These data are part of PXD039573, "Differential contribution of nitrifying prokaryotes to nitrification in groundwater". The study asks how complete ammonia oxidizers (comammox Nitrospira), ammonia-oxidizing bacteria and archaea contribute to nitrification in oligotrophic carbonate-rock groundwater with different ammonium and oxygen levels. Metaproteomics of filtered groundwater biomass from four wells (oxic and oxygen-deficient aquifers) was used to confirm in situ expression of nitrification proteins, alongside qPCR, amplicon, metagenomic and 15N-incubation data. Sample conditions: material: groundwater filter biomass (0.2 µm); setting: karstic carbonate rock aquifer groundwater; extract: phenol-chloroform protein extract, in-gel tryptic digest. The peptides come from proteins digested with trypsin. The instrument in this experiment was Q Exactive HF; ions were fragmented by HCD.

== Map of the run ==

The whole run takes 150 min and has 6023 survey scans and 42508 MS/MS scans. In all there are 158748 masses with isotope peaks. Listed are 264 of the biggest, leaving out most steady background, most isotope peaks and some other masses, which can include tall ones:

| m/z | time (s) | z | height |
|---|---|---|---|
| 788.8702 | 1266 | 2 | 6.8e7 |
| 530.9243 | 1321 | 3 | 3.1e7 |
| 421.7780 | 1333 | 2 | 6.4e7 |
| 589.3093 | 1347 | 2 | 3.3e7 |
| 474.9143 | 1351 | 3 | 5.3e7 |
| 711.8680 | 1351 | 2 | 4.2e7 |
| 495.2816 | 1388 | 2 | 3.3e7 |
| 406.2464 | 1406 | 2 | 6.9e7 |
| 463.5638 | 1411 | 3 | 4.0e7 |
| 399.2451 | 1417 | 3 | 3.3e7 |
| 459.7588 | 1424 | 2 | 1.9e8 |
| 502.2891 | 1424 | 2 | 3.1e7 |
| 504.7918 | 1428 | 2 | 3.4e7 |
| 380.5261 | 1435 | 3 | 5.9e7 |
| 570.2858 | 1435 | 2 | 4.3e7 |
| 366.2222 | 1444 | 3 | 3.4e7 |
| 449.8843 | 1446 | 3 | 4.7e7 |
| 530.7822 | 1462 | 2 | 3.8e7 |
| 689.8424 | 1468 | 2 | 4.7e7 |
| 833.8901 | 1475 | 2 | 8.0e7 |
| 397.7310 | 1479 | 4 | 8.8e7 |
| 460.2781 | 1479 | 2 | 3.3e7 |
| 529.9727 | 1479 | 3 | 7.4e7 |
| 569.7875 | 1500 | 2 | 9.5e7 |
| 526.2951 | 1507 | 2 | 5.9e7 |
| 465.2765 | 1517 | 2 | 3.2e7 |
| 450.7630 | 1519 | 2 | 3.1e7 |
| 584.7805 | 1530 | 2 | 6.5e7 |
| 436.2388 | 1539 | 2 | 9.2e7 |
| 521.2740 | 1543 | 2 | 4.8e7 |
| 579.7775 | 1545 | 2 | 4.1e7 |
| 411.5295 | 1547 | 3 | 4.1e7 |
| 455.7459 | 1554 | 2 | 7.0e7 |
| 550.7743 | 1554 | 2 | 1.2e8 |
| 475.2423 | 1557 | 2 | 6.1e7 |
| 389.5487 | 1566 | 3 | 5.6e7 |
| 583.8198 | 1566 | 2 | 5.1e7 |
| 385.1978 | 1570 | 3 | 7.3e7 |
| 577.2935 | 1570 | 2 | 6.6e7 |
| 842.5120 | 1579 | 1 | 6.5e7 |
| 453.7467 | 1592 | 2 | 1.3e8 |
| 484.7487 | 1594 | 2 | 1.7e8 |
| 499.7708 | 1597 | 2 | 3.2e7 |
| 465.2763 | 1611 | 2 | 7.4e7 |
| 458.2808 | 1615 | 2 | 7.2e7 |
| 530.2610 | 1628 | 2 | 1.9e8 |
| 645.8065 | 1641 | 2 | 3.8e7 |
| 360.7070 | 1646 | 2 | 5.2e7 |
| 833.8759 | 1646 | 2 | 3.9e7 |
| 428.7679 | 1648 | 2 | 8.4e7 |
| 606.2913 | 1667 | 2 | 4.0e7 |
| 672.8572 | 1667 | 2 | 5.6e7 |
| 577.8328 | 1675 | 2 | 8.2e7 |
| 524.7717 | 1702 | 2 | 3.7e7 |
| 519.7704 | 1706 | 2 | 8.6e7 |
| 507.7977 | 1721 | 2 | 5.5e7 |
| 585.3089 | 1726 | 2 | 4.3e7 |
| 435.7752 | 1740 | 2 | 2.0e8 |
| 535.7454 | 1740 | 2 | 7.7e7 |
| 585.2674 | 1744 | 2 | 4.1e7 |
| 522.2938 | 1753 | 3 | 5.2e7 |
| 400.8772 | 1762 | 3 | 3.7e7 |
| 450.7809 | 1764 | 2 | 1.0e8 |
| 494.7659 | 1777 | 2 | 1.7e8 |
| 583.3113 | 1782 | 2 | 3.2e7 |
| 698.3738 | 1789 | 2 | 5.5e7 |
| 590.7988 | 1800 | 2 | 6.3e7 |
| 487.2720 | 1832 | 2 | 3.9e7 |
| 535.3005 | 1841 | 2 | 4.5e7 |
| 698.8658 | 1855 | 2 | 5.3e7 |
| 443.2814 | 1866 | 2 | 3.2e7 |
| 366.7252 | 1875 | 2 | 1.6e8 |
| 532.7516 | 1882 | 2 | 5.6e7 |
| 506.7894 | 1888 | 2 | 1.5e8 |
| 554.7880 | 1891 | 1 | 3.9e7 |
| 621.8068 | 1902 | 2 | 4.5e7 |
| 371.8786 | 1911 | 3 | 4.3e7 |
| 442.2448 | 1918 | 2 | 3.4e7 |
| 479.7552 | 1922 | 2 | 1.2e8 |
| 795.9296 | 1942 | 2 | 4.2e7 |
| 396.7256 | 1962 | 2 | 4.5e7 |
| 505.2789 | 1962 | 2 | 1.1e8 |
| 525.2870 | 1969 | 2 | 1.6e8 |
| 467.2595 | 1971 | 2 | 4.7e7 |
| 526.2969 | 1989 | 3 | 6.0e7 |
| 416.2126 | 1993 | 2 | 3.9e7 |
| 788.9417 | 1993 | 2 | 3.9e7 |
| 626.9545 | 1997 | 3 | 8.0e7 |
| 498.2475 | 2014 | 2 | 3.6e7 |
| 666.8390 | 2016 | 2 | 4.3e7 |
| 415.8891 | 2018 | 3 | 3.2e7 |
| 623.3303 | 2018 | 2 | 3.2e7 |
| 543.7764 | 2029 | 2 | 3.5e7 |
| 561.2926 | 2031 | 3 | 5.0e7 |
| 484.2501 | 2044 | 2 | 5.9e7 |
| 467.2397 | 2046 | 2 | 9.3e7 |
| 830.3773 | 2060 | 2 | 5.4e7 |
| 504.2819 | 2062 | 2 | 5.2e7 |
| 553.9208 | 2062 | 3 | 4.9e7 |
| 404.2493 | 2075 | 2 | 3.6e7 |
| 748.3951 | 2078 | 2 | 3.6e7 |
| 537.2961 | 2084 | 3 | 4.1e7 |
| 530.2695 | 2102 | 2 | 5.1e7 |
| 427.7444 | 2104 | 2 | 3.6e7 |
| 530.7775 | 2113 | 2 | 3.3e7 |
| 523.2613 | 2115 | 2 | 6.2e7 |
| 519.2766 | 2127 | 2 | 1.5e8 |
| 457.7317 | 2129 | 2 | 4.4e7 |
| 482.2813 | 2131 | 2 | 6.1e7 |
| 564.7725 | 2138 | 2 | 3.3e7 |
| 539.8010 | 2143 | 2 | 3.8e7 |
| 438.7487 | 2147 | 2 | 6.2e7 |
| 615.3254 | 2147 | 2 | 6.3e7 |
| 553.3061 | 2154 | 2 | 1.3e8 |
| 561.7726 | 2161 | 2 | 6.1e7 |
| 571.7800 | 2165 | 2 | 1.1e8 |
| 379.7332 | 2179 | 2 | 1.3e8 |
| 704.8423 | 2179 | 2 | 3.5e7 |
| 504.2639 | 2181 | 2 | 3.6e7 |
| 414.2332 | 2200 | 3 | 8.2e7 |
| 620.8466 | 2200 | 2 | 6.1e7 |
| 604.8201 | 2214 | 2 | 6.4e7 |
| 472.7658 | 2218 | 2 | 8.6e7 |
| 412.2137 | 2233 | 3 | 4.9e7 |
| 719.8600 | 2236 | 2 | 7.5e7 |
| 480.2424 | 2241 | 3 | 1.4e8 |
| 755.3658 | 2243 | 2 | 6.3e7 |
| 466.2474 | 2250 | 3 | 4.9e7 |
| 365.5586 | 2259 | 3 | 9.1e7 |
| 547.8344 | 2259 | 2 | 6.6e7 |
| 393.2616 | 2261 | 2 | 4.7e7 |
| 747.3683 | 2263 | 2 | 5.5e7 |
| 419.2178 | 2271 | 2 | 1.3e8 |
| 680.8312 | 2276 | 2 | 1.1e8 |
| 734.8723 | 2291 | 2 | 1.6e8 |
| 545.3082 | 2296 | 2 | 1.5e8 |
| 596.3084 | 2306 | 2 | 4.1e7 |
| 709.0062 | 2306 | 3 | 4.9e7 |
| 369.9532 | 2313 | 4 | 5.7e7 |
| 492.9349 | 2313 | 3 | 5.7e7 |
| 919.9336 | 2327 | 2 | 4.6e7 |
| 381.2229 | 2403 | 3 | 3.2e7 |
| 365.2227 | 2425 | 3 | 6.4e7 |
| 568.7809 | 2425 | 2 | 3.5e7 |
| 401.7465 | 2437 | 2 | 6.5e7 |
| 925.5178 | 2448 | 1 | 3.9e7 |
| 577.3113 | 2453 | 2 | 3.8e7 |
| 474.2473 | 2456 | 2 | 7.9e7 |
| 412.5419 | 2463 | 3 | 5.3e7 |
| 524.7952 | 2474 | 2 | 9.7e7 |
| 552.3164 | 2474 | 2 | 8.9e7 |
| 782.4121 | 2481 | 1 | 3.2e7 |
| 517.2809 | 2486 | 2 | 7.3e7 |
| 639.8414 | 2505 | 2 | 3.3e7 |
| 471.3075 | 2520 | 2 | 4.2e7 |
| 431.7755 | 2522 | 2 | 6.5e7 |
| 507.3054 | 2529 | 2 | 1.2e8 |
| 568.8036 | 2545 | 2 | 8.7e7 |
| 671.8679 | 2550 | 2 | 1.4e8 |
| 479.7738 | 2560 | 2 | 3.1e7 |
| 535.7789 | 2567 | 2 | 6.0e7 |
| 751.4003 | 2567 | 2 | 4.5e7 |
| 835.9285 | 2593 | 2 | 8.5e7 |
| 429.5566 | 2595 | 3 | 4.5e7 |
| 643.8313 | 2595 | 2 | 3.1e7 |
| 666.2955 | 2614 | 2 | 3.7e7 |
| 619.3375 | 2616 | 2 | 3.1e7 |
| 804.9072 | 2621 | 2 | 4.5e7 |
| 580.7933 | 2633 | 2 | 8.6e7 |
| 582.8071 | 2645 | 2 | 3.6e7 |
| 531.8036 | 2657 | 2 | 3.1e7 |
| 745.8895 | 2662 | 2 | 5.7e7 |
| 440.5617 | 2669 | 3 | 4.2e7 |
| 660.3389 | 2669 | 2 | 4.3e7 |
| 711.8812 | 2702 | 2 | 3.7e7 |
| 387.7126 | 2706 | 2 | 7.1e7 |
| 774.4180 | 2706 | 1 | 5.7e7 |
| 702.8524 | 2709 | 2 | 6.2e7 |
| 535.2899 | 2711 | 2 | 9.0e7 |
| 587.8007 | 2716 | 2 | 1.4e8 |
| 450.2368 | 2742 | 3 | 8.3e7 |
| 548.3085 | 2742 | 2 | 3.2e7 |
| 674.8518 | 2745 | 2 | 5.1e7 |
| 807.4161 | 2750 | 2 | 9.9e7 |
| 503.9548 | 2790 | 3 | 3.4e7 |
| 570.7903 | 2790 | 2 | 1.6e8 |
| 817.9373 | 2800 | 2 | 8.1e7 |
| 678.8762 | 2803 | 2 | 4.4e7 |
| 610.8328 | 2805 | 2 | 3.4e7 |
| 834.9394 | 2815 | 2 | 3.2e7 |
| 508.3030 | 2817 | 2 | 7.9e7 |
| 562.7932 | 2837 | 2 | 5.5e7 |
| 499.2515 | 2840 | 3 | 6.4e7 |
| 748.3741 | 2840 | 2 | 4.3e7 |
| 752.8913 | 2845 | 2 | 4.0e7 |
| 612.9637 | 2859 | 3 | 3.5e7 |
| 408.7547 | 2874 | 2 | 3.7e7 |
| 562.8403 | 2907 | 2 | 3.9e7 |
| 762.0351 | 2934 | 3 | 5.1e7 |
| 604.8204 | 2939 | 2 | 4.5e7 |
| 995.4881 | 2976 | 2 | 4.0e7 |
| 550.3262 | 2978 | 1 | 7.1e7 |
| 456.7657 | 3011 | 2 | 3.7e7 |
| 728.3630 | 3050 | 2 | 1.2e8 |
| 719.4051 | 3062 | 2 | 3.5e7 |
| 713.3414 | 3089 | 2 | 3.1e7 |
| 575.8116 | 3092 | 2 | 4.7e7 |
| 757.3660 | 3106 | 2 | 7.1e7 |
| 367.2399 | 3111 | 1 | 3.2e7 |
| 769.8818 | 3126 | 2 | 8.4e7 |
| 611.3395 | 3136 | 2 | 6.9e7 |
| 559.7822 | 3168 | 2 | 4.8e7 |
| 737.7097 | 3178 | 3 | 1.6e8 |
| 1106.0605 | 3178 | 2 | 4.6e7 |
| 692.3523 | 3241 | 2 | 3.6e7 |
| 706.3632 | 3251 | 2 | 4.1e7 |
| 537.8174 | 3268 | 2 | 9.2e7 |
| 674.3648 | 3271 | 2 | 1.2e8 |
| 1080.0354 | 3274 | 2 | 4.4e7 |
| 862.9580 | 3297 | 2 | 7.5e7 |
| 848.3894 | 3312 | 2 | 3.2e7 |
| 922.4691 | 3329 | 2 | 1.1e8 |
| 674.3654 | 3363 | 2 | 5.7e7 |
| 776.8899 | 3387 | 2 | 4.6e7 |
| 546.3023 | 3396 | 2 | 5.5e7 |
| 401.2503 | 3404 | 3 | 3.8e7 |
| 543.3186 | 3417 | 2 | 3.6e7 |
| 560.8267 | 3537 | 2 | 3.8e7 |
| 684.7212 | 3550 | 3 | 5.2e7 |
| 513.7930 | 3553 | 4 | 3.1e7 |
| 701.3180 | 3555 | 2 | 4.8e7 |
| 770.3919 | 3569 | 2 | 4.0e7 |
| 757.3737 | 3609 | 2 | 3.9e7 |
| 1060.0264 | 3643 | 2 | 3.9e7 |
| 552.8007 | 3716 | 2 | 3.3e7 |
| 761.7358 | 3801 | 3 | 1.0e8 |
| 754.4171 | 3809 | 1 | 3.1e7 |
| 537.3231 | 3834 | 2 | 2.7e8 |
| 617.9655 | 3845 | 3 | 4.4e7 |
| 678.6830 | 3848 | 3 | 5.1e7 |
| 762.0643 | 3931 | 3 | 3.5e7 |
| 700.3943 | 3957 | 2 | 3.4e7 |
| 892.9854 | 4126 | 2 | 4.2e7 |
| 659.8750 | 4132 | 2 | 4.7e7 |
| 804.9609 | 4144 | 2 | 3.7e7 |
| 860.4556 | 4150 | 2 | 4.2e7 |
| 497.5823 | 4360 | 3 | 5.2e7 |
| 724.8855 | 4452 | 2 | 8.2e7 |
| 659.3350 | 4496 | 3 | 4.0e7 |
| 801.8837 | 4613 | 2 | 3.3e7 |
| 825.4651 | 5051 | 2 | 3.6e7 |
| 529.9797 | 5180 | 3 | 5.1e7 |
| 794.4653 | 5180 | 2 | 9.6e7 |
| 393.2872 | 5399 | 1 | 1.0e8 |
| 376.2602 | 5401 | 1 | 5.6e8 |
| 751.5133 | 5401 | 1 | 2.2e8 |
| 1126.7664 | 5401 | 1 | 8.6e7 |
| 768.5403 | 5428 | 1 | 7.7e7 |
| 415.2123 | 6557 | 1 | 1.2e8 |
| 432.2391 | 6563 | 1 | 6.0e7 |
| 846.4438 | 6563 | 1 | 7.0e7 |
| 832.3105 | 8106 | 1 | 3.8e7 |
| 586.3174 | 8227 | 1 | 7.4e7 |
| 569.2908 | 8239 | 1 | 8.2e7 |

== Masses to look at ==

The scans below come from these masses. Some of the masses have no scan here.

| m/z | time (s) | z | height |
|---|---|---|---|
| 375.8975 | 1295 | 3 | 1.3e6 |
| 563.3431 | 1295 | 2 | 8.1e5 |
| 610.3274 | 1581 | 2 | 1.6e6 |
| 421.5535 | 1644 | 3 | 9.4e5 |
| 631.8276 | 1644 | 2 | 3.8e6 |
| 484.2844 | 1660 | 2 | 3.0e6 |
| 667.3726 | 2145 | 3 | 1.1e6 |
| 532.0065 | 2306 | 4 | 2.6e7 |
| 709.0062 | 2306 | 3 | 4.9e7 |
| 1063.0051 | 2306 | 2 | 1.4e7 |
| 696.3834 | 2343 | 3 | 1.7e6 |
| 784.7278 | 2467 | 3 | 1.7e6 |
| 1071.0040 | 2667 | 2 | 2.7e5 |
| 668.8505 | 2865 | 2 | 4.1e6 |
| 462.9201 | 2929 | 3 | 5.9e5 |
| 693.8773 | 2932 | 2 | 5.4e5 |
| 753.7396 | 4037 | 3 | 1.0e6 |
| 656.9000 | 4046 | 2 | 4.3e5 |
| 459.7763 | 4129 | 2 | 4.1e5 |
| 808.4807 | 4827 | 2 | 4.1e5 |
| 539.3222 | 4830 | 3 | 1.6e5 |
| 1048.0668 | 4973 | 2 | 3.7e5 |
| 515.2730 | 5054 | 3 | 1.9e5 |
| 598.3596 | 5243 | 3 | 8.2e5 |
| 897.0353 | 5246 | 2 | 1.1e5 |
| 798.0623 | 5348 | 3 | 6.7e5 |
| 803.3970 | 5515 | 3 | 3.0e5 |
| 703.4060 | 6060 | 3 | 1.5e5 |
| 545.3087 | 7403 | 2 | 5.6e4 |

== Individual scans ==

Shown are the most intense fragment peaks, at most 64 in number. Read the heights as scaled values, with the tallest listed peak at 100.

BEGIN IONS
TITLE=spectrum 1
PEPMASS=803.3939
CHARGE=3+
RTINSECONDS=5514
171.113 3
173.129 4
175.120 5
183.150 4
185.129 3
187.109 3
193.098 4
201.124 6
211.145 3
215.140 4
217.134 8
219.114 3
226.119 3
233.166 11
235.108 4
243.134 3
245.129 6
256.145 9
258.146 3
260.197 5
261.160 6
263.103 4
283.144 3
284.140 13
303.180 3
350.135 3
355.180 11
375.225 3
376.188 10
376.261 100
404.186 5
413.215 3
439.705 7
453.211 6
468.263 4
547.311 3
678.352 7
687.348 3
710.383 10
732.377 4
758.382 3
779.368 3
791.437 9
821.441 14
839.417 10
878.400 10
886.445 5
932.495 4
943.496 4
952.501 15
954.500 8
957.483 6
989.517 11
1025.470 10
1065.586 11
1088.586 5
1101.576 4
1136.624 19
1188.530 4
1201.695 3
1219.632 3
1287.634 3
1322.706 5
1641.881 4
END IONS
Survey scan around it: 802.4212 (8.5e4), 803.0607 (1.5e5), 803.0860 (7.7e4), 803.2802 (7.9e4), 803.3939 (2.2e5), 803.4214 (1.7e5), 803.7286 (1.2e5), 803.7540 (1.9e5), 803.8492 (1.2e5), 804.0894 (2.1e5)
Matched peaks: 1219.632 is y11, 453.211 is b4, 404.186 is b7^2, 878.400 is b8, 439.705 is b8^2, 1025.470 is b9, 1188.530 is b10, 258.146 is y2-18
Best candidate: HDSLPEQAFYM[+15.9949]VGGIEEVIEK picked at isotope +1 (confidence 55%) or anything else (confidence 45%)

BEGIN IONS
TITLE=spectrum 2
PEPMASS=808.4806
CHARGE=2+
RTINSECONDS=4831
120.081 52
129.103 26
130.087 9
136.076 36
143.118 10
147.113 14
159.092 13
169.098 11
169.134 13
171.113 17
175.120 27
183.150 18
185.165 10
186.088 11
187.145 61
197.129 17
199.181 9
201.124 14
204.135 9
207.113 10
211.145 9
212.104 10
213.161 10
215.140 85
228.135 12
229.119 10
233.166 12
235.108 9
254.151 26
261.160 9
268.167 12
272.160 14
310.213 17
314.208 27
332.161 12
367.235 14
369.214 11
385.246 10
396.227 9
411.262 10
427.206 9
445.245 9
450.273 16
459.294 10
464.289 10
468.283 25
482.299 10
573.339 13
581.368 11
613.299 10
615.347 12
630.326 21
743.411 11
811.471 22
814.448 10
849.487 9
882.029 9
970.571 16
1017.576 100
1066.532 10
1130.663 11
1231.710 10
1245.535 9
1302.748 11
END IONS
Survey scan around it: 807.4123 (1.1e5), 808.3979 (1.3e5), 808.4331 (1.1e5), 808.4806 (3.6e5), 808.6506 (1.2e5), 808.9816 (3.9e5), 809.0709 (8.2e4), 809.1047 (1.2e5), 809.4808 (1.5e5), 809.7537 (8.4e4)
Matched peaks: 147.113 is y1, 204.135 is y2, 459.294 is y5, 573.339 is y6, 849.487 is y8, 1017.576 is y10, 1130.663 is y11, 1231.710 is y12, 1302.748 is y13, 215.140 is b2, 314.208 is b3, 385.246 is b4, 129.103 is y1-18, 130.087 is y1-17, 197.129 is b2-18, 367.235 is b4-18, 468.283 is b5-18, 581.368 is b6-18, 187.145 is a2, 143.118 is int VA-28, 169.098 is int PA, 171.113 is int VA, 183.150 is int LP-28, 185.165 is int LV-28, 186.088 is int NA, 207.113 is int AY-28, 211.145 is int LP, 213.161 is int LV, 228.135 is int LN, 235.108 is int AY, 254.151 is int VAT-18, 272.160 is int VAT, 332.161 is int PAY, 445.245 is int LPAY, 630.326 is int PAYLNA, 136.076 is imm Y
Best candidate: TLVATLPAYLNALAGK (confidence 99%)

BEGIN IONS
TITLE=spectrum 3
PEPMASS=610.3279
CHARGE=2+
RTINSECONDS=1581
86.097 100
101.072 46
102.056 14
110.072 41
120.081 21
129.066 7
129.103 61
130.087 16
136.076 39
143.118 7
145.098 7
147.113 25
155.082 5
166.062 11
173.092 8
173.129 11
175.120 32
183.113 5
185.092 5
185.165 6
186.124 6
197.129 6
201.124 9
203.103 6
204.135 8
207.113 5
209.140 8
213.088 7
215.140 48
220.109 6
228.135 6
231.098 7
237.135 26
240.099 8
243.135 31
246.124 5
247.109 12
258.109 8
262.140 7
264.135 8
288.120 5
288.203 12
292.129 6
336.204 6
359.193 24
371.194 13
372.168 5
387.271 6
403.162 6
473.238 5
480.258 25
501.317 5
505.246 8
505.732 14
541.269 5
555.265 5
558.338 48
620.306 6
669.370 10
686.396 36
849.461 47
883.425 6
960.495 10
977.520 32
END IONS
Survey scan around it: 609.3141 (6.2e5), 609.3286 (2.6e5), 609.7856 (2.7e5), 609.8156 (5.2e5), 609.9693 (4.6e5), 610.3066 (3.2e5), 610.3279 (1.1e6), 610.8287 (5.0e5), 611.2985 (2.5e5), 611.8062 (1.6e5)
Matched peaks: 175.120 is y1, 288.203 is y2, 387.271 is y3, 501.317 is y4, 558.338 is y5, 686.396 is y6, 849.461 is y7, 977.520 is y8, 243.135 is b2, 371.194 is b3, 669.370 is y6-17, 960.495 is y8-17, 215.140 is a2, 240.099 is int EQ-18, 258.109 is int EQ, 264.135 is int QY-28, 292.129 is int QY, 86.097 is imm L/I, 101.072 is imm Q, 102.056 is imm E, 136.076 is imm Y
Best candidate: LEQYQGNVLR (confidence 99%)

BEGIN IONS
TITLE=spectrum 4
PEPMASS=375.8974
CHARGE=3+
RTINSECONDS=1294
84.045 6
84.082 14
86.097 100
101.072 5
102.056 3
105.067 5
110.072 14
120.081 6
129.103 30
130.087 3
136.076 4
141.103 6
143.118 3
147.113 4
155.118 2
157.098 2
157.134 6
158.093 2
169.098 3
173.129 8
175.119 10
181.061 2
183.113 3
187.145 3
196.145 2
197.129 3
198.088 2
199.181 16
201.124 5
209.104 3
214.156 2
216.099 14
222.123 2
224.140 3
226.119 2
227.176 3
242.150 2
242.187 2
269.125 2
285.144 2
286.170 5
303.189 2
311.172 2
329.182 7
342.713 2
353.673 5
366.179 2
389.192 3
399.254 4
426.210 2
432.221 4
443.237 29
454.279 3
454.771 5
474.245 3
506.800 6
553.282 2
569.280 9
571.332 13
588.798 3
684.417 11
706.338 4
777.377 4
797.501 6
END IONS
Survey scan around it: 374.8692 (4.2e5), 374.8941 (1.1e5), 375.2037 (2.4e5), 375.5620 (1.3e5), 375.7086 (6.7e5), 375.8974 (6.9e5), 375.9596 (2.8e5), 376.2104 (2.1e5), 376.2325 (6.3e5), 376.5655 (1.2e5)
Matched peaks: 175.119 is y1, 443.237 is y4, 222.123 is y4^2, 571.332 is y5, 286.170 is y5^2, 684.417 is y6, 342.713 is y6^2, 797.501 is y7, 399.254 is y7^2, 506.800 is y9^2, 201.124 is b2, 329.182 is b3, 158.093 is y1-17, 426.210 is y4-17, 454.771 is y8-17^2, 183.113 is b2-18, 311.172 is b3-18, 173.129 is a2, 198.088 is int SQ-18, 199.181 is int LI-28, 214.156 is int QL-28, 216.099 is int SQ, 227.176 is int LI, 242.150 is int QL, 242.187 is int IK, 269.125 is int PNG, 84.045 is imm Q-17, 84.082 is imm K-17, 86.097 is imm L/I, 101.072 is imm Q
Best candidate: LSQLIKPNGR (confidence 99%)

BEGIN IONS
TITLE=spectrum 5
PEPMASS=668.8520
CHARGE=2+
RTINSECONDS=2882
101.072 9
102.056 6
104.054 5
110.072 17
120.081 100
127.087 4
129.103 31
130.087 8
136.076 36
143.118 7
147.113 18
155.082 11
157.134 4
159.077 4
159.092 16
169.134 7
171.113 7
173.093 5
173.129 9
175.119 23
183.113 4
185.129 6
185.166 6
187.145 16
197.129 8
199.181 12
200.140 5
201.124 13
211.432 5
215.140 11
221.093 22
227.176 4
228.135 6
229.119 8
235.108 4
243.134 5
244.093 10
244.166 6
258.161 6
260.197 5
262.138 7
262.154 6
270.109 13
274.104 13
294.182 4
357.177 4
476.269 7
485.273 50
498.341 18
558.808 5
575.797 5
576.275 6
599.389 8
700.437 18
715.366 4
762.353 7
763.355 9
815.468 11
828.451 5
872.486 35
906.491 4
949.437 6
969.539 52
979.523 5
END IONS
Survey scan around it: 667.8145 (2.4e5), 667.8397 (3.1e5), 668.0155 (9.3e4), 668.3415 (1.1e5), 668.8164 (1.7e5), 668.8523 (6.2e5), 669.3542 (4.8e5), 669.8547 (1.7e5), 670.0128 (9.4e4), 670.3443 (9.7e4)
Matched peaks: 175.119 is y1, 498.341 is y4, 599.389 is y5, 700.437 is y6, 815.468 is y7, 872.486 is y8, 969.539 is y9, 485.273 is y9^2, 558.808 is y10^2, 221.093 is b2, 476.269 is y9-18^2, 127.087 is int PG-28, 155.082 is int PG, 199.181 is int II-28, 227.176 is int II, 270.109 is int PGD, 274.104 is int GDT, 120.081 is imm F, 136.076 is imm Y
Best candidate: YGFPGDTTPIIR (confidence 75%) or anything else (confidence 25%)

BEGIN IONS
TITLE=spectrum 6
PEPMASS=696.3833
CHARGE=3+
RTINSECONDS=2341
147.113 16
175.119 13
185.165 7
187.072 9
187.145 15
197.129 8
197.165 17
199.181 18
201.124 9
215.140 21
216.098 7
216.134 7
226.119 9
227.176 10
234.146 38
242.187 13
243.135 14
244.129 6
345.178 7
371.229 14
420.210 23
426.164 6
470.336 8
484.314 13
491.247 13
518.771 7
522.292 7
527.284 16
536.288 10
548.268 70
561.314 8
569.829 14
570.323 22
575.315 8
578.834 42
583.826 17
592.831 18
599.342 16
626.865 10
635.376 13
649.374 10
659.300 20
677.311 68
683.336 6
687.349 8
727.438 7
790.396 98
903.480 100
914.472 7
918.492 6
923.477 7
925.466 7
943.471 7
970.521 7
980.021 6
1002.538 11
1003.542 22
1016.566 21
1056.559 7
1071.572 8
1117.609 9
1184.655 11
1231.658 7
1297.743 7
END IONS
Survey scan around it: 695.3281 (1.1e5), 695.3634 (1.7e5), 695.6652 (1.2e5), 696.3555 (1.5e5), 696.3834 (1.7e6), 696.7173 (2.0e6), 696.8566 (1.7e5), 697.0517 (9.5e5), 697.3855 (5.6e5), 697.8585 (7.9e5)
Matched peaks: 147.113 is y1, 345.178 is y7^2, 903.480 is y9, 1016.566 is y10, 1117.609 is y11, 1231.658 is y12, 923.477 is y17^2, 980.021 is y18^2, 242.187 is b2, 371.229 is b3, 484.314 is b4, 599.342 is b5, 727.438 is b6, 970.521 is b8, 1071.572 is b9, 536.288 is b9^2, 1184.655 is b10, 592.831 is b10^2, 914.472 is y17-18^2, 234.146 is b4-17^2, 527.284 is b9-18^2, 583.826 is b10-18^2
Best candidate: KIEIDKENTITIE[+14.0157]GLGDGK (confidence 40%) or KIEIDKENTTIIEGLGD[+14.0157]GK (confidence 20%) or KIEIDKENTTIIE[+14.0157]GLGDGK (confidence 15%) or anything else (confidence 25%)

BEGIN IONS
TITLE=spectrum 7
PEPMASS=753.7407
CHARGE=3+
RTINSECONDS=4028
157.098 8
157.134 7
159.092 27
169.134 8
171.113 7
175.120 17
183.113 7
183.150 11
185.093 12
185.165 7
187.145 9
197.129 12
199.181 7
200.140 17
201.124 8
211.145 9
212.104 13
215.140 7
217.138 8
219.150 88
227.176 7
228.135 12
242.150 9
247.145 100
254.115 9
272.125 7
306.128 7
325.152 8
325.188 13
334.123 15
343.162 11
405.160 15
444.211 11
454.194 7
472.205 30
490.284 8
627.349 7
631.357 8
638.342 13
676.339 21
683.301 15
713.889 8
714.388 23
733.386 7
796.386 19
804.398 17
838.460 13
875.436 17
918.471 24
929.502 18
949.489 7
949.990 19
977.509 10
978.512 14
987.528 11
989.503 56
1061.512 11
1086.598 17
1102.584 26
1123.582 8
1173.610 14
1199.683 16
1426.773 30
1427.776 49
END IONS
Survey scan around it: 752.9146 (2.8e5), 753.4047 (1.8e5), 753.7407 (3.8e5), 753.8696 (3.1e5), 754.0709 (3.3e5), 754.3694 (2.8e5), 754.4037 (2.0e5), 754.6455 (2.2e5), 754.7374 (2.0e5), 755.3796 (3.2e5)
Matched peaks: 490.284 is y4, 627.349 is y5, 714.388 is y6, 918.471 is y8, 989.503 is y9, 1102.584 is y10, 1426.773 is y13, 713.889 is y13^2, 949.489 is y18^2, 247.145 is b2, 219.150 is a2, 242.150 is int IAG, 254.115 is int PSS-18, 272.125 is int PSS, 325.188 is int PNL, 343.162 is int PSSA, 472.205 is int PSSAE, 949.990 is y18^2+i, 1427.776 is y13+i
Best candidate: VFIPSSAEPNLIAGFSHETIK picked at isotope +2 (confidence 99%)

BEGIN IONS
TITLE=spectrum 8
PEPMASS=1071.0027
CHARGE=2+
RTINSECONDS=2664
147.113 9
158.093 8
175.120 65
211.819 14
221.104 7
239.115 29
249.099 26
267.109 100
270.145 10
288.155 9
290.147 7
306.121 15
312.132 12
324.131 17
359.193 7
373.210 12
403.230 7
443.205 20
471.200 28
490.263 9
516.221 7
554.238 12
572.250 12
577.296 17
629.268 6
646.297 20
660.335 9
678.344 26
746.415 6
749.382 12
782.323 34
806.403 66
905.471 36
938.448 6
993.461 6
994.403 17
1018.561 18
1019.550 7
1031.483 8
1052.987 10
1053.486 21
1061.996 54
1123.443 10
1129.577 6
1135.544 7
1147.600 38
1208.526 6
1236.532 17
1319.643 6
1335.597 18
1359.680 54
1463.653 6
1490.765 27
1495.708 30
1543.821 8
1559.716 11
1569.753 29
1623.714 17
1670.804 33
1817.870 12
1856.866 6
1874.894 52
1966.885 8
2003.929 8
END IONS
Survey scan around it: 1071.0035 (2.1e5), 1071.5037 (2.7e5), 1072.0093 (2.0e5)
Matched peaks: 175.120 is y1, 290.147 is y2, 403.230 is y3, 490.263 is y4, 577.296 is y5, 678.344 is y6, 749.382 is y7, 806.403 is y8, 905.471 is y9, 1018.561 is y10, 1147.600 is y11, 1359.680 is y13, 1569.753 is y15, 1670.804 is y16, 1817.870 is y17, 1874.894 is y18, 2003.929 is y19, 267.109 is b2, 324.131 is b3, 471.200 is b4, 572.250 is b5, 629.268 is b6, 782.323 is b7, 994.403 is b9, 1123.443 is b10, 1236.532 is b11, 1335.597 is b12, 1463.653 is b14, 1966.885 is b19, 158.093 is y1-17, 660.335 is y6-18, 1495.708 is y14-17, 1856.866 is y18-18, 993.461 is y19-18^2, 249.099 is b2-18, 306.121 is b3-18, 554.238 is b5-18, 239.115 is a2, 443.205 is a4, 1061.996 is prec-18^2, 270.145 is int SSL-18, 288.155 is int SSL, 312.132 is int TGH[+15.9949]
Best candidate: HEGFTGH[+15.9949]PDEIVGATSSLDR (confidence 90%)

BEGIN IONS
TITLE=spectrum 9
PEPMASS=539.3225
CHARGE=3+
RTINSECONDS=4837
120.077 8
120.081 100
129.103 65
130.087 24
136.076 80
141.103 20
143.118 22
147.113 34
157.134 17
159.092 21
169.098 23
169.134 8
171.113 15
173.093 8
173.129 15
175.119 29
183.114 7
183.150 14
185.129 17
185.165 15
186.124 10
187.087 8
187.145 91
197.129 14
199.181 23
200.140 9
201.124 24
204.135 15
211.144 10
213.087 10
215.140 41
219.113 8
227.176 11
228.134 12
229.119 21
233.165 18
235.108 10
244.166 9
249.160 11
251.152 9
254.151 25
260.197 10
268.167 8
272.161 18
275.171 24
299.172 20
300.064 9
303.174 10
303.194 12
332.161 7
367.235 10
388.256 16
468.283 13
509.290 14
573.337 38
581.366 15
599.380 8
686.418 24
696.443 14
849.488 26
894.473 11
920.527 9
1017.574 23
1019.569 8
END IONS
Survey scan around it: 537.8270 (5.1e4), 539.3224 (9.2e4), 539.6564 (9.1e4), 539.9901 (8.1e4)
Same neutral mass as scan 2, in a different charge state and at about the same time. Recurring here: scan 2's b2, y1, y2, y6, y8 and y10.
Matched peaks: 147.113 is y1, 204.135 is y2, 275.171 is y3, 388.256 is y4, 573.337 is y6, 686.418 is y7, 849.488 is y8, 920.527 is y9, 1017.574 is y10, 509.290 is y10^2, 215.140 is b2, 599.380 is b6, 129.103 is y1-18, 130.087 is y1-17, 186.124 is y2-18, 197.129 is b2-18, 367.235 is b4-18, 468.283 is b5-18, 581.366 is b6-18, 187.145 is a2, 141.103 is int PA-28, 143.118 is int VA-28, 157.134 is int AL-28, 169.098 is int PA, 171.113 is int VA, 173.093 is int AT, 183.150 is int LP-28, 185.129 is int AL, 200.140 is int LN-28, 211.144 is int LP, 228.134 is int LN, 235.108 is int AY, 254.151 is int VAT-18, 272.161 is int VAT, 299.172 is int LNA, 332.161 is int PAY, 136.076 is imm Y
Best candidate: TLVATLPAYLNALAGK (confidence 99%)

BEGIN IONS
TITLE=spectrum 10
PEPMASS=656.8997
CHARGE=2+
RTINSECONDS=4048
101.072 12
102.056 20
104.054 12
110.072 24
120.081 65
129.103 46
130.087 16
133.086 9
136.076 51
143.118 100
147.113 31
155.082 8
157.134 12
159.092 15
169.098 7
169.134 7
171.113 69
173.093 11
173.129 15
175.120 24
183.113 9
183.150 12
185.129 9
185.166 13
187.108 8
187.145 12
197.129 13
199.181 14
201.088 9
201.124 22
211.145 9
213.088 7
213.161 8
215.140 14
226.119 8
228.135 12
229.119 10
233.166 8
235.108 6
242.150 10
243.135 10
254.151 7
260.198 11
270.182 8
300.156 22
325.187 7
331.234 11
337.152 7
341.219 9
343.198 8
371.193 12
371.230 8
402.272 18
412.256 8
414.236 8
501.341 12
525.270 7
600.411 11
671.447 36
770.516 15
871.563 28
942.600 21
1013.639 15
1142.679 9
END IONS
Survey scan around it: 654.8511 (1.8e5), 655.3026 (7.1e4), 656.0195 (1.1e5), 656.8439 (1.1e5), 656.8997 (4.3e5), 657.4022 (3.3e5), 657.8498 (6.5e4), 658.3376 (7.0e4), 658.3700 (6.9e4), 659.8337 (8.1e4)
Matched peaks: 147.113 is y1, 260.198 is y2, 331.234 is y3, 402.272 is y4, 501.341 is y5, 600.411 is y6, 671.447 is y7, 770.516 is y8, 871.563 is y9, 942.600 is y10, 1013.639 is y11, 1142.679 is y12, 171.113 is b2, 300.156 is b3, 371.193 is b4, 129.103 is y1-18, 130.087 is y1-17, 525.270 is b6-18, 143.118 is a2, 343.198 is a4, 155.082 is int AT-18, 157.134 is int AL-28, 173.093 is int AT, 173.129 is int TV-28, 183.113 is int TV-18, 185.129 is int AL, 201.088 is int EA, 201.124 is int TV, 215.140 is int IE-28, 242.150 is int VAA, 243.135 is int IE, 270.182 is int VAV, 341.219 is int AVVA, 371.230 is int TVAV, 102.056 is imm E
Best candidate: GIEAATVAVVAALK (confidence 99%)

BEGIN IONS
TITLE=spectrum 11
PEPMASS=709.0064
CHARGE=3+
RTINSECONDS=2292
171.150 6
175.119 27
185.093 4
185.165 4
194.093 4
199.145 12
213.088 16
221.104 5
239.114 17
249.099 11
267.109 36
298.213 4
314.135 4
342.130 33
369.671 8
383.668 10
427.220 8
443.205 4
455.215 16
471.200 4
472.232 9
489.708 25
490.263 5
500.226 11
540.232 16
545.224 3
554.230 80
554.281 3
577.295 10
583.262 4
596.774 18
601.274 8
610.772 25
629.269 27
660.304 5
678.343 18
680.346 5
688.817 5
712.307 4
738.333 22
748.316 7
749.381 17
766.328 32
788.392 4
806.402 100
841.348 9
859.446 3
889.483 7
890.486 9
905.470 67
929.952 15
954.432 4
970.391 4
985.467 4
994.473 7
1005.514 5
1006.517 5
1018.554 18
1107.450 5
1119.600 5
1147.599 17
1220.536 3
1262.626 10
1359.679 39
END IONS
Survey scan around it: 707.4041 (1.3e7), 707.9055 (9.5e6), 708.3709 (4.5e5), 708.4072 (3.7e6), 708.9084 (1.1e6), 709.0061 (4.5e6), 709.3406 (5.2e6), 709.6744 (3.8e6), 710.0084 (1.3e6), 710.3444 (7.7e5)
Compared with scan 8, this peptide measures about 15.99 Da lighter. Recurring here: that scan's y5, y6, y7, y8, y9, y10, y11 and y13. Shifted by that mass: that scan's b7 to 766.328, b10 to 1107.450, b11 to 1220.536.
Matched peaks: 175.119 is y1, 490.263 is y4, 577.295 is y5, 678.343 is y6, 749.381 is y7, 806.402 is y8, 905.470 is y9, 1018.554 is y10, 1147.599 is y11, 1262.626 is y12, 1359.679 is y13, 680.346 is y13^2, 929.952 is y18^2, 994.473 is y19^2, 267.109 is b2, 471.200 is b4, 629.269 is b6, 766.328 is b7, 383.668 is b7^2, 489.708 is b9^2, 1107.450 is b10, 554.230 is b10^2, 1220.536 is b11, 610.772 is b11^2, 660.304 is b12^2, 688.817 is b13^2, 788.392 is y8-18, 985.467 is y19-18^2, 249.099 is b2-18, 748.316 is b7-18, 545.224 is b10-18^2, 239.114 is a2, 443.205 is a4, 601.274 is a6, 738.333 is a7, 185.093 is int PD-28, 213.088 is int PD, 342.130 is int PDE, 455.215 is int PDEI, 554.281 is int PDEIV
Best candidate: HEGFTGHPDEIVGATSSLDR (confidence 99%)

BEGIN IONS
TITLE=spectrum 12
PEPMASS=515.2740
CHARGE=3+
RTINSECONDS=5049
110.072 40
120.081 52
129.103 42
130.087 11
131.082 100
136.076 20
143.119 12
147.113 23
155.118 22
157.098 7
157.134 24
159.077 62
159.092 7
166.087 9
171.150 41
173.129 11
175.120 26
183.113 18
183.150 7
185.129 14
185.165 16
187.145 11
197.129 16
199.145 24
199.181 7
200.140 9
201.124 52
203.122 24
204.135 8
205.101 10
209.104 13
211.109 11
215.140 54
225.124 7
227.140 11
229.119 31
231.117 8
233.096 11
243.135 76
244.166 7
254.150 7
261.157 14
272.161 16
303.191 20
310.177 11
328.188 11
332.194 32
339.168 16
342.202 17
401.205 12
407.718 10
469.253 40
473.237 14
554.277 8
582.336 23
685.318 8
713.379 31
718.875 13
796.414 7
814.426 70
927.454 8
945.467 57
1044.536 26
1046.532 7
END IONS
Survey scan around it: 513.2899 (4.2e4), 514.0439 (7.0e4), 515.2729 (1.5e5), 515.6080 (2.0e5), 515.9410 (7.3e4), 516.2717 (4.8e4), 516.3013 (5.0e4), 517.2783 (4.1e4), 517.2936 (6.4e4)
Matched peaks: 147.113 is y1, 204.135 is y2, 261.157 is y3, 131.082 is y3^2, 332.194 is y4, 469.253 is y5, 582.336 is y6, 713.379 is y7, 814.426 is y8, 407.718 is y8^2, 945.467 is y9, 473.237 is y9^2, 1044.536 is y10, 159.077 is b2, 272.161 is b3, 401.205 is b4, 129.103 is y1-18, 130.087 is y1-17, 796.414 is y8-18, 927.454 is y9-18, 254.150 is b3-18, 244.166 is a3, 157.134 is int AL-28, 171.150 is int VV-28, 185.129 is int AL, 199.145 is int VV, 201.124 is int EV-28, 203.122 is int VM-28, 205.101 is int MT-28, 209.104 is int HA, 211.109 is int EV-18, 215.140 is int LE-28, 225.124 is int LE-18, 229.119 is int EV, 231.117 is int VM, 233.096 is int MT, 243.135 is int LE, 310.177 is int EVV-18, 328.188 is int EVV, 342.202 is int LEV, 110.072 is imm H
Best candidate: SALEVVMTMLHAGGK (confidence 99%)

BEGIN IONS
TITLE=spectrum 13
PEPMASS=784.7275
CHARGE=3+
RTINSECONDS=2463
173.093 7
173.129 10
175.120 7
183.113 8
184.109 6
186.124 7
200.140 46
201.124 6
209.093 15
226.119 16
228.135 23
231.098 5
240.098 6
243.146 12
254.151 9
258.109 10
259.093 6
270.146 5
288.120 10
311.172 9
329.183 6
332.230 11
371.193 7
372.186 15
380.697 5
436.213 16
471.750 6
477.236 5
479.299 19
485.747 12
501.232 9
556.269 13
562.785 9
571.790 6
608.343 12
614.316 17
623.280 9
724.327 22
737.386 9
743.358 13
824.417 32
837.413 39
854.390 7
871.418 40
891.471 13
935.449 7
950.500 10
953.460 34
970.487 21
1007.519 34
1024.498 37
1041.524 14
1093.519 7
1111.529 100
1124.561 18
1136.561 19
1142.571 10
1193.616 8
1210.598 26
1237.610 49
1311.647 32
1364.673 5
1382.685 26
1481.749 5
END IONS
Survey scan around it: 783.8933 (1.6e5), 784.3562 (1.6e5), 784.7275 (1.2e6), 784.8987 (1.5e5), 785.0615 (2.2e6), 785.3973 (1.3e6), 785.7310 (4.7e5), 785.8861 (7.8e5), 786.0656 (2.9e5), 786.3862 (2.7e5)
Matched peaks: 332.230 is y3, 479.299 is y4, 608.343 is y5, 737.386 is y6, 824.417 is y7, 953.460 is y8, 477.236 is y8^2, 1024.498 is y9, 1111.529 is y10, 556.269 is y10^2, 1210.598 is y11, 1311.647 is y12, 1382.685 is y13, 1481.749 is y14, 243.146 is b2, 372.186 is b3, 501.232 is b4, 614.316 is b5, 743.358 is b6, 871.418 is b7, 436.213 is b7^2, 970.487 is b8, 485.747 is b8^2, 1041.524 is b9, 1142.571 is b10, 571.790 is b10^2, 935.449 is y8-18, 1093.519 is y10-18, 1364.673 is y13-18, 226.119 is b2-17, 854.390 is b7-17, 1124.561 is b10-18, 562.785 is b10-18^2, 173.093 is int AT, 173.129 is int TV-28, 183.113 is int TV-18, 186.124 is int GK, 200.140 is int QV-28, 201.124 is int TV, 228.135 is int QV, 231.098 is int EE-28, 240.098 is int EQ-18, 258.109 is int EQ, 259.093 is int EE, 288.120 is int SAE, 371.193 is int IEQ
Best candidate: NKEEIEQVATVSAESEEFGKK (confidence 99%)

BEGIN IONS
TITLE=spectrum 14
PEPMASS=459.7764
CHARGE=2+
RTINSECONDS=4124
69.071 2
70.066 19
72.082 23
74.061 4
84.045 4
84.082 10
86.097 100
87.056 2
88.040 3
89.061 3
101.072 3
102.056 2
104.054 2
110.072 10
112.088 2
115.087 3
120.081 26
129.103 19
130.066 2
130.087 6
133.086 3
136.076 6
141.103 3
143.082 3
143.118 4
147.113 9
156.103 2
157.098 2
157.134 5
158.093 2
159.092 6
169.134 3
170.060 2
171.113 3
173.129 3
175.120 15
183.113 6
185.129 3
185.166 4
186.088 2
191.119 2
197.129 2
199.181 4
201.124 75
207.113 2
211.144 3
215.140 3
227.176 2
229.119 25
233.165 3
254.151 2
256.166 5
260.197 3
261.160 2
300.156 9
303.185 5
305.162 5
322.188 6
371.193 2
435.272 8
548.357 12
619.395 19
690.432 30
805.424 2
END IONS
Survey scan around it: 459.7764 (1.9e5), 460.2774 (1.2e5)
Matched peaks: 175.120 is y1, 322.188 is y2, 435.272 is y3, 548.357 is y4, 619.395 is y5, 690.432 is y6, 229.119 is b2, 300.156 is b3, 371.193 is b4, 158.093 is y1-17, 305.162 is y2-17, 88.040 is a1, 201.124 is a2, 115.087 is int AA-28, 143.082 is int AA, 157.134 is int LA-28, 185.129 is int LA, 199.181 is int LI-28, 227.176 is int LI, 233.165 is int IF-28, 256.166 is int LAA, 261.160 is int IF, 86.097 is imm L/I, 112.088 is imm R-17, 120.081 is imm F
Best candidate: DLAALIFR (confidence 90%)

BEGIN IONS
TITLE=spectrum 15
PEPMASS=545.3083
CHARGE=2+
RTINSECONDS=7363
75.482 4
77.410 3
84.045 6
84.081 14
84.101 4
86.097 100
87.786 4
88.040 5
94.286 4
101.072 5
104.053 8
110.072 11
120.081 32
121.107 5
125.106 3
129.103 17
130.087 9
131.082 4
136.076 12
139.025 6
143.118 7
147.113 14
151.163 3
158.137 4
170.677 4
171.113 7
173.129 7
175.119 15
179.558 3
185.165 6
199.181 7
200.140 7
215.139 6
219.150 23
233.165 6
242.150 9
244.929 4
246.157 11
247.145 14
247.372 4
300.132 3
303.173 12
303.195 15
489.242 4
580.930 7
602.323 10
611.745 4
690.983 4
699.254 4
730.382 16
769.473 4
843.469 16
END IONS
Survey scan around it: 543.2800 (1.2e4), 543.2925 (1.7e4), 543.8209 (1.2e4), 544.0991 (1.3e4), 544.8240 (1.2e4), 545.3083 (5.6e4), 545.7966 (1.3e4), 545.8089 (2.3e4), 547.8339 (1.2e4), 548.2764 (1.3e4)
Matched peaks: 175.119 is y1, 246.157 is y2, 489.242 is y4, 602.323 is y5, 730.382 is y6, 843.469 is y7, 247.145 is b2, 219.150 is a2, 242.150 is int IQ, 84.045 is imm Q-17, 86.097 is imm L/I, 88.040 is imm D, 101.072 is imm Q, 120.081 is imm F
Best candidate: VFIQLQDAR (confidence 99%)

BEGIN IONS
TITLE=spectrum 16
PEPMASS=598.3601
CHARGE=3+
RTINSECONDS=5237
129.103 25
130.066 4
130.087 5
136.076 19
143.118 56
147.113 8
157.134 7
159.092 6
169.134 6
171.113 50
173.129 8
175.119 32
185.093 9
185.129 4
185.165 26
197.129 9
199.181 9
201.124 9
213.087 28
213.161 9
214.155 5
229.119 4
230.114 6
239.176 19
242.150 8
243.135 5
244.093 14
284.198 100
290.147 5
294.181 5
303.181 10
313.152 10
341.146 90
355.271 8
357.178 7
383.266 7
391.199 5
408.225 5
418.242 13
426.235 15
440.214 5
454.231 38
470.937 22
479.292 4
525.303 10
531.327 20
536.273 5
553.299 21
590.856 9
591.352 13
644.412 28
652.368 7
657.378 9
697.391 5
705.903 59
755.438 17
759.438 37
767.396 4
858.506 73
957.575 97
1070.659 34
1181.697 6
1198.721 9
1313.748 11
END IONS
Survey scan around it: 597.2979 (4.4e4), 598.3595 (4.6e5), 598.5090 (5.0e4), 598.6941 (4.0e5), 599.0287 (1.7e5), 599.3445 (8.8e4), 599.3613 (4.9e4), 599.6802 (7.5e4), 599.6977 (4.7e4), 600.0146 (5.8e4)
Matched peaks: 175.119 is y1, 290.147 is y2, 418.242 is y3, 531.327 is y4, 644.412 is y5, 759.438 is y6, 858.506 is y7, 957.575 is y8, 479.292 is y8^2, 1070.659 is y9, 1198.721 is y10, 1313.748 is y11, 657.378 is y11^2, 705.903 is y12^2, 755.438 is y13^2, 171.113 is b2, 284.198 is b3, 383.266 is b4, 1181.697 is y10-17, 590.856 is y10-18^2, 591.352 is y10-17^2, 697.391 is y12-17^2, 143.118 is a2, 355.271 is a4, 169.134 is int VP-28, 185.093 is int PD-28, 185.165 is int LV-28, 197.129 is int VP, 201.124 is int DI-28, 213.087 is int PD, 213.161 is int LV, 214.155 is int QI-28, 229.119 is int DI, 242.150 is int QI, 244.093 is int DQ, 341.146 is int PDQ, 357.178 is int DQI, 440.214 is int VPDQ, 454.231 is int PDQI, 553.299 is int PDQIV, 652.368 is int PDQIVV
Best candidate: GLLVPDQIVVDIIKDR (confidence 99%)

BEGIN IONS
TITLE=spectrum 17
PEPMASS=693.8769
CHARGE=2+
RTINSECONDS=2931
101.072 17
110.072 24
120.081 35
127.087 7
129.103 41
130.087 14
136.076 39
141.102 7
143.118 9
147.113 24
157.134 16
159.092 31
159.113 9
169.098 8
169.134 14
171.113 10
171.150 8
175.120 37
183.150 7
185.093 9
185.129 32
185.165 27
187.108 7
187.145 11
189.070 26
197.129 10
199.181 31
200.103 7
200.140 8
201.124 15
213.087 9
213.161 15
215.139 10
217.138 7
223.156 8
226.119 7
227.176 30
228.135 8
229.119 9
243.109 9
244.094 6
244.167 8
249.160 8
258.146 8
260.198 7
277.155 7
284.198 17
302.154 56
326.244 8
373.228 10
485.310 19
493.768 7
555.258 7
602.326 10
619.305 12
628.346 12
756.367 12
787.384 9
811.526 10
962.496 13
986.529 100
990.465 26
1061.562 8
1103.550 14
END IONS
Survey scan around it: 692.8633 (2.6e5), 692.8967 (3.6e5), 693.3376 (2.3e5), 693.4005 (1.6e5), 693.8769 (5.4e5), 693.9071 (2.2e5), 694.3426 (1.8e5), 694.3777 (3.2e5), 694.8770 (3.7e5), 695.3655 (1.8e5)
Matched peaks: 175.120 is y1, 619.305 is y5, 756.367 is y6, 990.465 is y8, 1103.550 is y9, 185.129 is b2, 284.198 is b3, 157.134 is a2, 110.072 is imm H, 120.081 is imm F
Best candidate: LAVISFHSLEDR (confidence 85%) or anything else (confidence 15%)

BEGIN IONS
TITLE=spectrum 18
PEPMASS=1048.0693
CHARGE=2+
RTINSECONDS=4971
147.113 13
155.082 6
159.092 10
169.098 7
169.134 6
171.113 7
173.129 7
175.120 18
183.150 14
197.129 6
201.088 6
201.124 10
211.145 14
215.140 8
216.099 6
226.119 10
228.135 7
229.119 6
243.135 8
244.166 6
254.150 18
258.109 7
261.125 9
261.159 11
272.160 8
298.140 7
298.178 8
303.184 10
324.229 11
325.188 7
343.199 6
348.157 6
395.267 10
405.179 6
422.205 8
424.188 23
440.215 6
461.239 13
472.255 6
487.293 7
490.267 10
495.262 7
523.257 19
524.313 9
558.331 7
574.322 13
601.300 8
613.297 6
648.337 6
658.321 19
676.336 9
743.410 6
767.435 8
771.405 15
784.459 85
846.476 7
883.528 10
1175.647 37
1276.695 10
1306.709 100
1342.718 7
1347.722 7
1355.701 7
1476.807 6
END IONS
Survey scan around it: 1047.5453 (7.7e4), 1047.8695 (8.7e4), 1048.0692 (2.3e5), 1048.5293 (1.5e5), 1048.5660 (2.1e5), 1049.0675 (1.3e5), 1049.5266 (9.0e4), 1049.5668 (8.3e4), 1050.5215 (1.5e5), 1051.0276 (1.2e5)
Matched peaks: 147.113 is y1, 261.159 is y2, 461.239 is y4, 574.322 is y5, 784.459 is y7, 883.528 is y8, 1306.709 is y11, 1476.807 is y13, 272.160 is b3, 490.267 is b5, 676.336 is b7, 767.435 is y7-17, 254.150 is b3-18, 472.255 is b5-18, 601.300 is b6-18, 658.321 is b7-18, 771.405 is b8-18, 244.166 is a3, 648.337 is a7, 169.134 is int VP-28, 171.113 is int GI, 183.150 is int IP-28, 197.129 is int VP, 201.088 is int AE, 211.145 is int IP, 215.140 is int TL, 258.109 is int AEG, 261.125 is int PY, 324.229 is int PLL, 348.157 is int FAE, 395.267 is int PLLA, 405.179 is int FAEG, 424.188 is int PYY, 523.257 is int PYYV, 524.313 is int PLLAE
Best candidate: GTLFAEGIPYYVPLLAENK (confidence 98%)

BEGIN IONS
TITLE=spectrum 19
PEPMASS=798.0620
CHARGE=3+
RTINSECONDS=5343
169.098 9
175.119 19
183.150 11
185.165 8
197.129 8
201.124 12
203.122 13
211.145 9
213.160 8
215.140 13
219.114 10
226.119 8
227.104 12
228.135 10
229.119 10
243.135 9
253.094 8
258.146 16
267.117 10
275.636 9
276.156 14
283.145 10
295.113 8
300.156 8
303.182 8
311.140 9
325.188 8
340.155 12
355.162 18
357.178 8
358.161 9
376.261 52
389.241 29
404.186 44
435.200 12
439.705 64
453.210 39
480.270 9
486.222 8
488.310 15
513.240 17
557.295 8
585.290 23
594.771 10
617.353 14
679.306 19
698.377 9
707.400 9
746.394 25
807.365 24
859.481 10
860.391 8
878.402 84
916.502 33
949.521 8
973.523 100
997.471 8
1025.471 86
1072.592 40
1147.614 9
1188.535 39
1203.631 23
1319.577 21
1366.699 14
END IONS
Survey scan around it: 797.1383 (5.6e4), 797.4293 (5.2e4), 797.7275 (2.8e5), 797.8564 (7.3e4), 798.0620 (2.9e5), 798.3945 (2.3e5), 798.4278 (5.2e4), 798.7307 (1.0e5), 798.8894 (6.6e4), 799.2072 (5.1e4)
Matched peaks: 276.156 is y2, 389.241 is y3, 488.310 is y4, 617.353 is y5, 746.394 is y6, 859.481 is y7, 916.502 is y8, 973.523 is y9, 1072.592 is y10, 1203.631 is y11, 1366.699 is y12, 253.094 is b2, 453.210 is b4, 275.636 is b5^2, 679.306 is b6, 340.155 is b6^2, 807.365 is b7, 404.186 is b7^2, 878.402 is b8, 439.705 is b8^2, 1025.471 is b9, 513.240 is b9^2, 1188.535 is b10, 594.771 is b10^2, 1319.577 is b11, 258.146 is y2-18, 435.200 is b4-18, 860.391 is b8-18, 997.471 is a9, 183.150 is int LP-28, 185.165 is int VI-28, 201.124 is int SL, 211.145 is int LP, 213.160 is int VI, 215.140 is int IE-28, 219.114 is int AF, 227.104 is int PE, 228.135 is int GGI, 229.119 is int EV, 243.135 is int IE, 267.117 is int YM-28, 283.145 is int FY-28, 295.113 is int YM, 300.156 is int GIE, 311.140 is int FY, 355.162 is int PEQ, 357.178 is int GGIE, 358.161 is int EEV
Best candidate: HDSLPEQAFYMVGGIEEVIEK picked at isotope +1 (confidence 99%)

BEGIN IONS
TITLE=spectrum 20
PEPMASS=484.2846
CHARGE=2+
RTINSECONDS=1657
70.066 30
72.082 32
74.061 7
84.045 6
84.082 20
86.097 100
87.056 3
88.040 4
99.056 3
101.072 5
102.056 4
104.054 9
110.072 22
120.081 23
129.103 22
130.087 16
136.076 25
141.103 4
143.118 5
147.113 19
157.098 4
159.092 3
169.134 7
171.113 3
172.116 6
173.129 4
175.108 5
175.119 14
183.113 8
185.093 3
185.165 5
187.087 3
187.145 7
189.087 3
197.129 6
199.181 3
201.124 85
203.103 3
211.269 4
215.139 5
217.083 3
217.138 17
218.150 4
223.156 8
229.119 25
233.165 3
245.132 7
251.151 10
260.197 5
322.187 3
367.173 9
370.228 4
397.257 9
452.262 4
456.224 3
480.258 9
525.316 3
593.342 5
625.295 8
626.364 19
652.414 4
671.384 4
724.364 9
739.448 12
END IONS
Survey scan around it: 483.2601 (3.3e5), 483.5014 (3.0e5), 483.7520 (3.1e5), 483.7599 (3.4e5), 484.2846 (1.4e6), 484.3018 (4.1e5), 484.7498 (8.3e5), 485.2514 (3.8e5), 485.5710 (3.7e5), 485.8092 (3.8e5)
Matched peaks: 147.113 is y1, 260.197 is y2, 397.257 is y3, 525.316 is y4, 626.364 is y5, 739.448 is y6, 370.228 is y6^2, 229.119 is b2, 129.103 is y1-18, 130.087 is y1-17, 88.040 is a1, 201.124 is a2, 187.145 is int LT-28, 197.129 is int LT-18, 215.139 is int LT, 223.156 is int HI-28, 251.151 is int HI, 367.173 is int TQH, 480.258 is int LTQH, 74.061 is imm T, 84.045 is imm Q-17, 84.082 is imm K-17, 86.097 is imm L/I, 101.072 is imm Q, 110.072 is imm H
Best candidate: DLLTQHIK (confidence 90%)

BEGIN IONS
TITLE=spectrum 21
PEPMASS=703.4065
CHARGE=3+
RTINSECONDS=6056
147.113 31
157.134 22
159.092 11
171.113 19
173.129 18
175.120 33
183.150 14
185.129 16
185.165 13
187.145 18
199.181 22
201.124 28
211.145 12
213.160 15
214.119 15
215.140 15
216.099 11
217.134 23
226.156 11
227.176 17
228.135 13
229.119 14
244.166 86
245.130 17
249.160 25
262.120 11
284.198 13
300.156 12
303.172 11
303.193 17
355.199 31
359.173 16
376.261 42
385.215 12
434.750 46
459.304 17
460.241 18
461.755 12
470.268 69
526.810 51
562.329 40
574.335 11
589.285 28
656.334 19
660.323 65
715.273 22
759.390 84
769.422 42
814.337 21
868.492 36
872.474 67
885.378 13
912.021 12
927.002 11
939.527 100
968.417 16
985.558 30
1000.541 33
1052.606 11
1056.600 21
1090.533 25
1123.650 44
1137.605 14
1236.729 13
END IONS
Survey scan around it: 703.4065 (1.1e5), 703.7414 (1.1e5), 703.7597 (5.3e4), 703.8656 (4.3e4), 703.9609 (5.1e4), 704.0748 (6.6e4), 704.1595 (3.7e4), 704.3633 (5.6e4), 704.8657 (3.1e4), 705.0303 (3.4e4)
Matched peaks: none
Best candidate: unassigned

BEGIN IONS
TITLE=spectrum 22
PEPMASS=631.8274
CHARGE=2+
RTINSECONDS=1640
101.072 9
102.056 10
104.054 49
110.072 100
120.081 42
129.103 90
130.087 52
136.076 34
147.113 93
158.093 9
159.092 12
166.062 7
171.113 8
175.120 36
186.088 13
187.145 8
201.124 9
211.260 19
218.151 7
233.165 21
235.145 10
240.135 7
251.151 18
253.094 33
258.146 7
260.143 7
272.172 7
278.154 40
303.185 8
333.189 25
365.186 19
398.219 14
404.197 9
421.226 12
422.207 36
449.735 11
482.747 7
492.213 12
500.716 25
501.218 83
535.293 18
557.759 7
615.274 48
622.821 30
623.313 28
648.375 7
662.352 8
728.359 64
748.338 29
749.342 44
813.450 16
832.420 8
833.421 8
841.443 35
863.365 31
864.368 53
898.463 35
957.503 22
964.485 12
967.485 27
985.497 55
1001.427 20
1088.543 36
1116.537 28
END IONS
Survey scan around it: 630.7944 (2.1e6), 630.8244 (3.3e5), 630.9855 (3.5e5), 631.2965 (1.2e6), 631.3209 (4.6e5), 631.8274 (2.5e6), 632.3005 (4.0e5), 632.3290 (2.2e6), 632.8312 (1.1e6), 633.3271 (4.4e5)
Matched peaks: 147.113 is y1, 278.154 is y2, 365.186 is y3, 422.207 is y4, 535.293 is y5, 648.375 is y6, 615.274 is b5, 728.359 is b6, 841.443 is b7, 421.226 is b7^2, 898.463 is b8, 449.735 is b8^2, 985.497 is b9, 1116.537 is b10, 129.103 is y1-18, 130.087 is y1-17, 260.143 is y2-18, 404.197 is y4-18, 967.485 is b9-18, 813.450 is a7, 957.503 is a9, 1088.543 is a10, 622.821 is prec-18^2, 623.313 is prec-17^2, 171.113 is int LG, 240.135 is int LGS-18, 258.146 is int LGS, 102.056 is imm E, 104.054 is imm M
Best candidate: REEAEILGSMK (confidence 99%)

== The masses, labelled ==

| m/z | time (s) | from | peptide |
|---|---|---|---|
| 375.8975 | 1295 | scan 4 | LSQLIKPNGR |
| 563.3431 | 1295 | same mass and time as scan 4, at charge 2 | LSQLIKPNGR |
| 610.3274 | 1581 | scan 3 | LEQYQGNVLR |
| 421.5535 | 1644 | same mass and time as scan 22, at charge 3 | REEAEILGSMK |
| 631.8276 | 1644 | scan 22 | REEAEILGSMK |
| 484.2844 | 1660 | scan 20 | DLLTQHIK |
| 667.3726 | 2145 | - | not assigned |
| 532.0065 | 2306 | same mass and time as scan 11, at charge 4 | HEGFTGHPDEIVGATSSLDR |
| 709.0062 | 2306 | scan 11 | HEGFTGHPDEIVGATSSLDR |
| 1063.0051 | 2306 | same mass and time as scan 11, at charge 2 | HEGFTGHPDEIVGATSSLDR |
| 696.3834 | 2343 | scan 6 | KIEIDKENTITIE[+14.0157]GLGDGK (only a guess) |
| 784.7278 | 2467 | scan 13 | NKEEIEQVATVSAESEEFGKK |
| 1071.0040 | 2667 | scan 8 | HEGFTGH[+15.9949]PDEIVGATSSLDR |
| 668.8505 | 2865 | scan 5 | YGFPGDTTPIIR (uncertain) |
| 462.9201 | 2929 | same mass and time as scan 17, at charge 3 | LAVISFHSLEDR |
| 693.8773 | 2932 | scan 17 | LAVISFHSLEDR |
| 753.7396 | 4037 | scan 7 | VFIPSSAEPNLIAGFSHETIK picked at isotope +2 |
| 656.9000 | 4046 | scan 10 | GIEAATVAVVAALK |
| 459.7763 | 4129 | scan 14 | DLAALIFR |
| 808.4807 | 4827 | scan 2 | TLVATLPAYLNALAGK |
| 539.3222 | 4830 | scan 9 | TLVATLPAYLNALAGK |
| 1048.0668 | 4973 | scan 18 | GTLFAEGIPYYVPLLAENK |
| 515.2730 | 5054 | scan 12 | SALEVVMTMLHAGGK |
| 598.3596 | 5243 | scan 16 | GLLVPDQIVVDIIKDR |
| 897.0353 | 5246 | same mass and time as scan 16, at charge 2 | GLLVPDQIVVDIIKDR |
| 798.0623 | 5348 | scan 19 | HDSLPEQAFYMVGGIEEVIEK picked at isotope +1 |
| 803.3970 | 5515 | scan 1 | HDSLPEQAFYM[+15.9949]VGGIEEVIEK picked at isotope +1 (uncertain) |
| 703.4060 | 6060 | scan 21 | not assigned |
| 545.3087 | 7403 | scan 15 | VFIQLQDAR |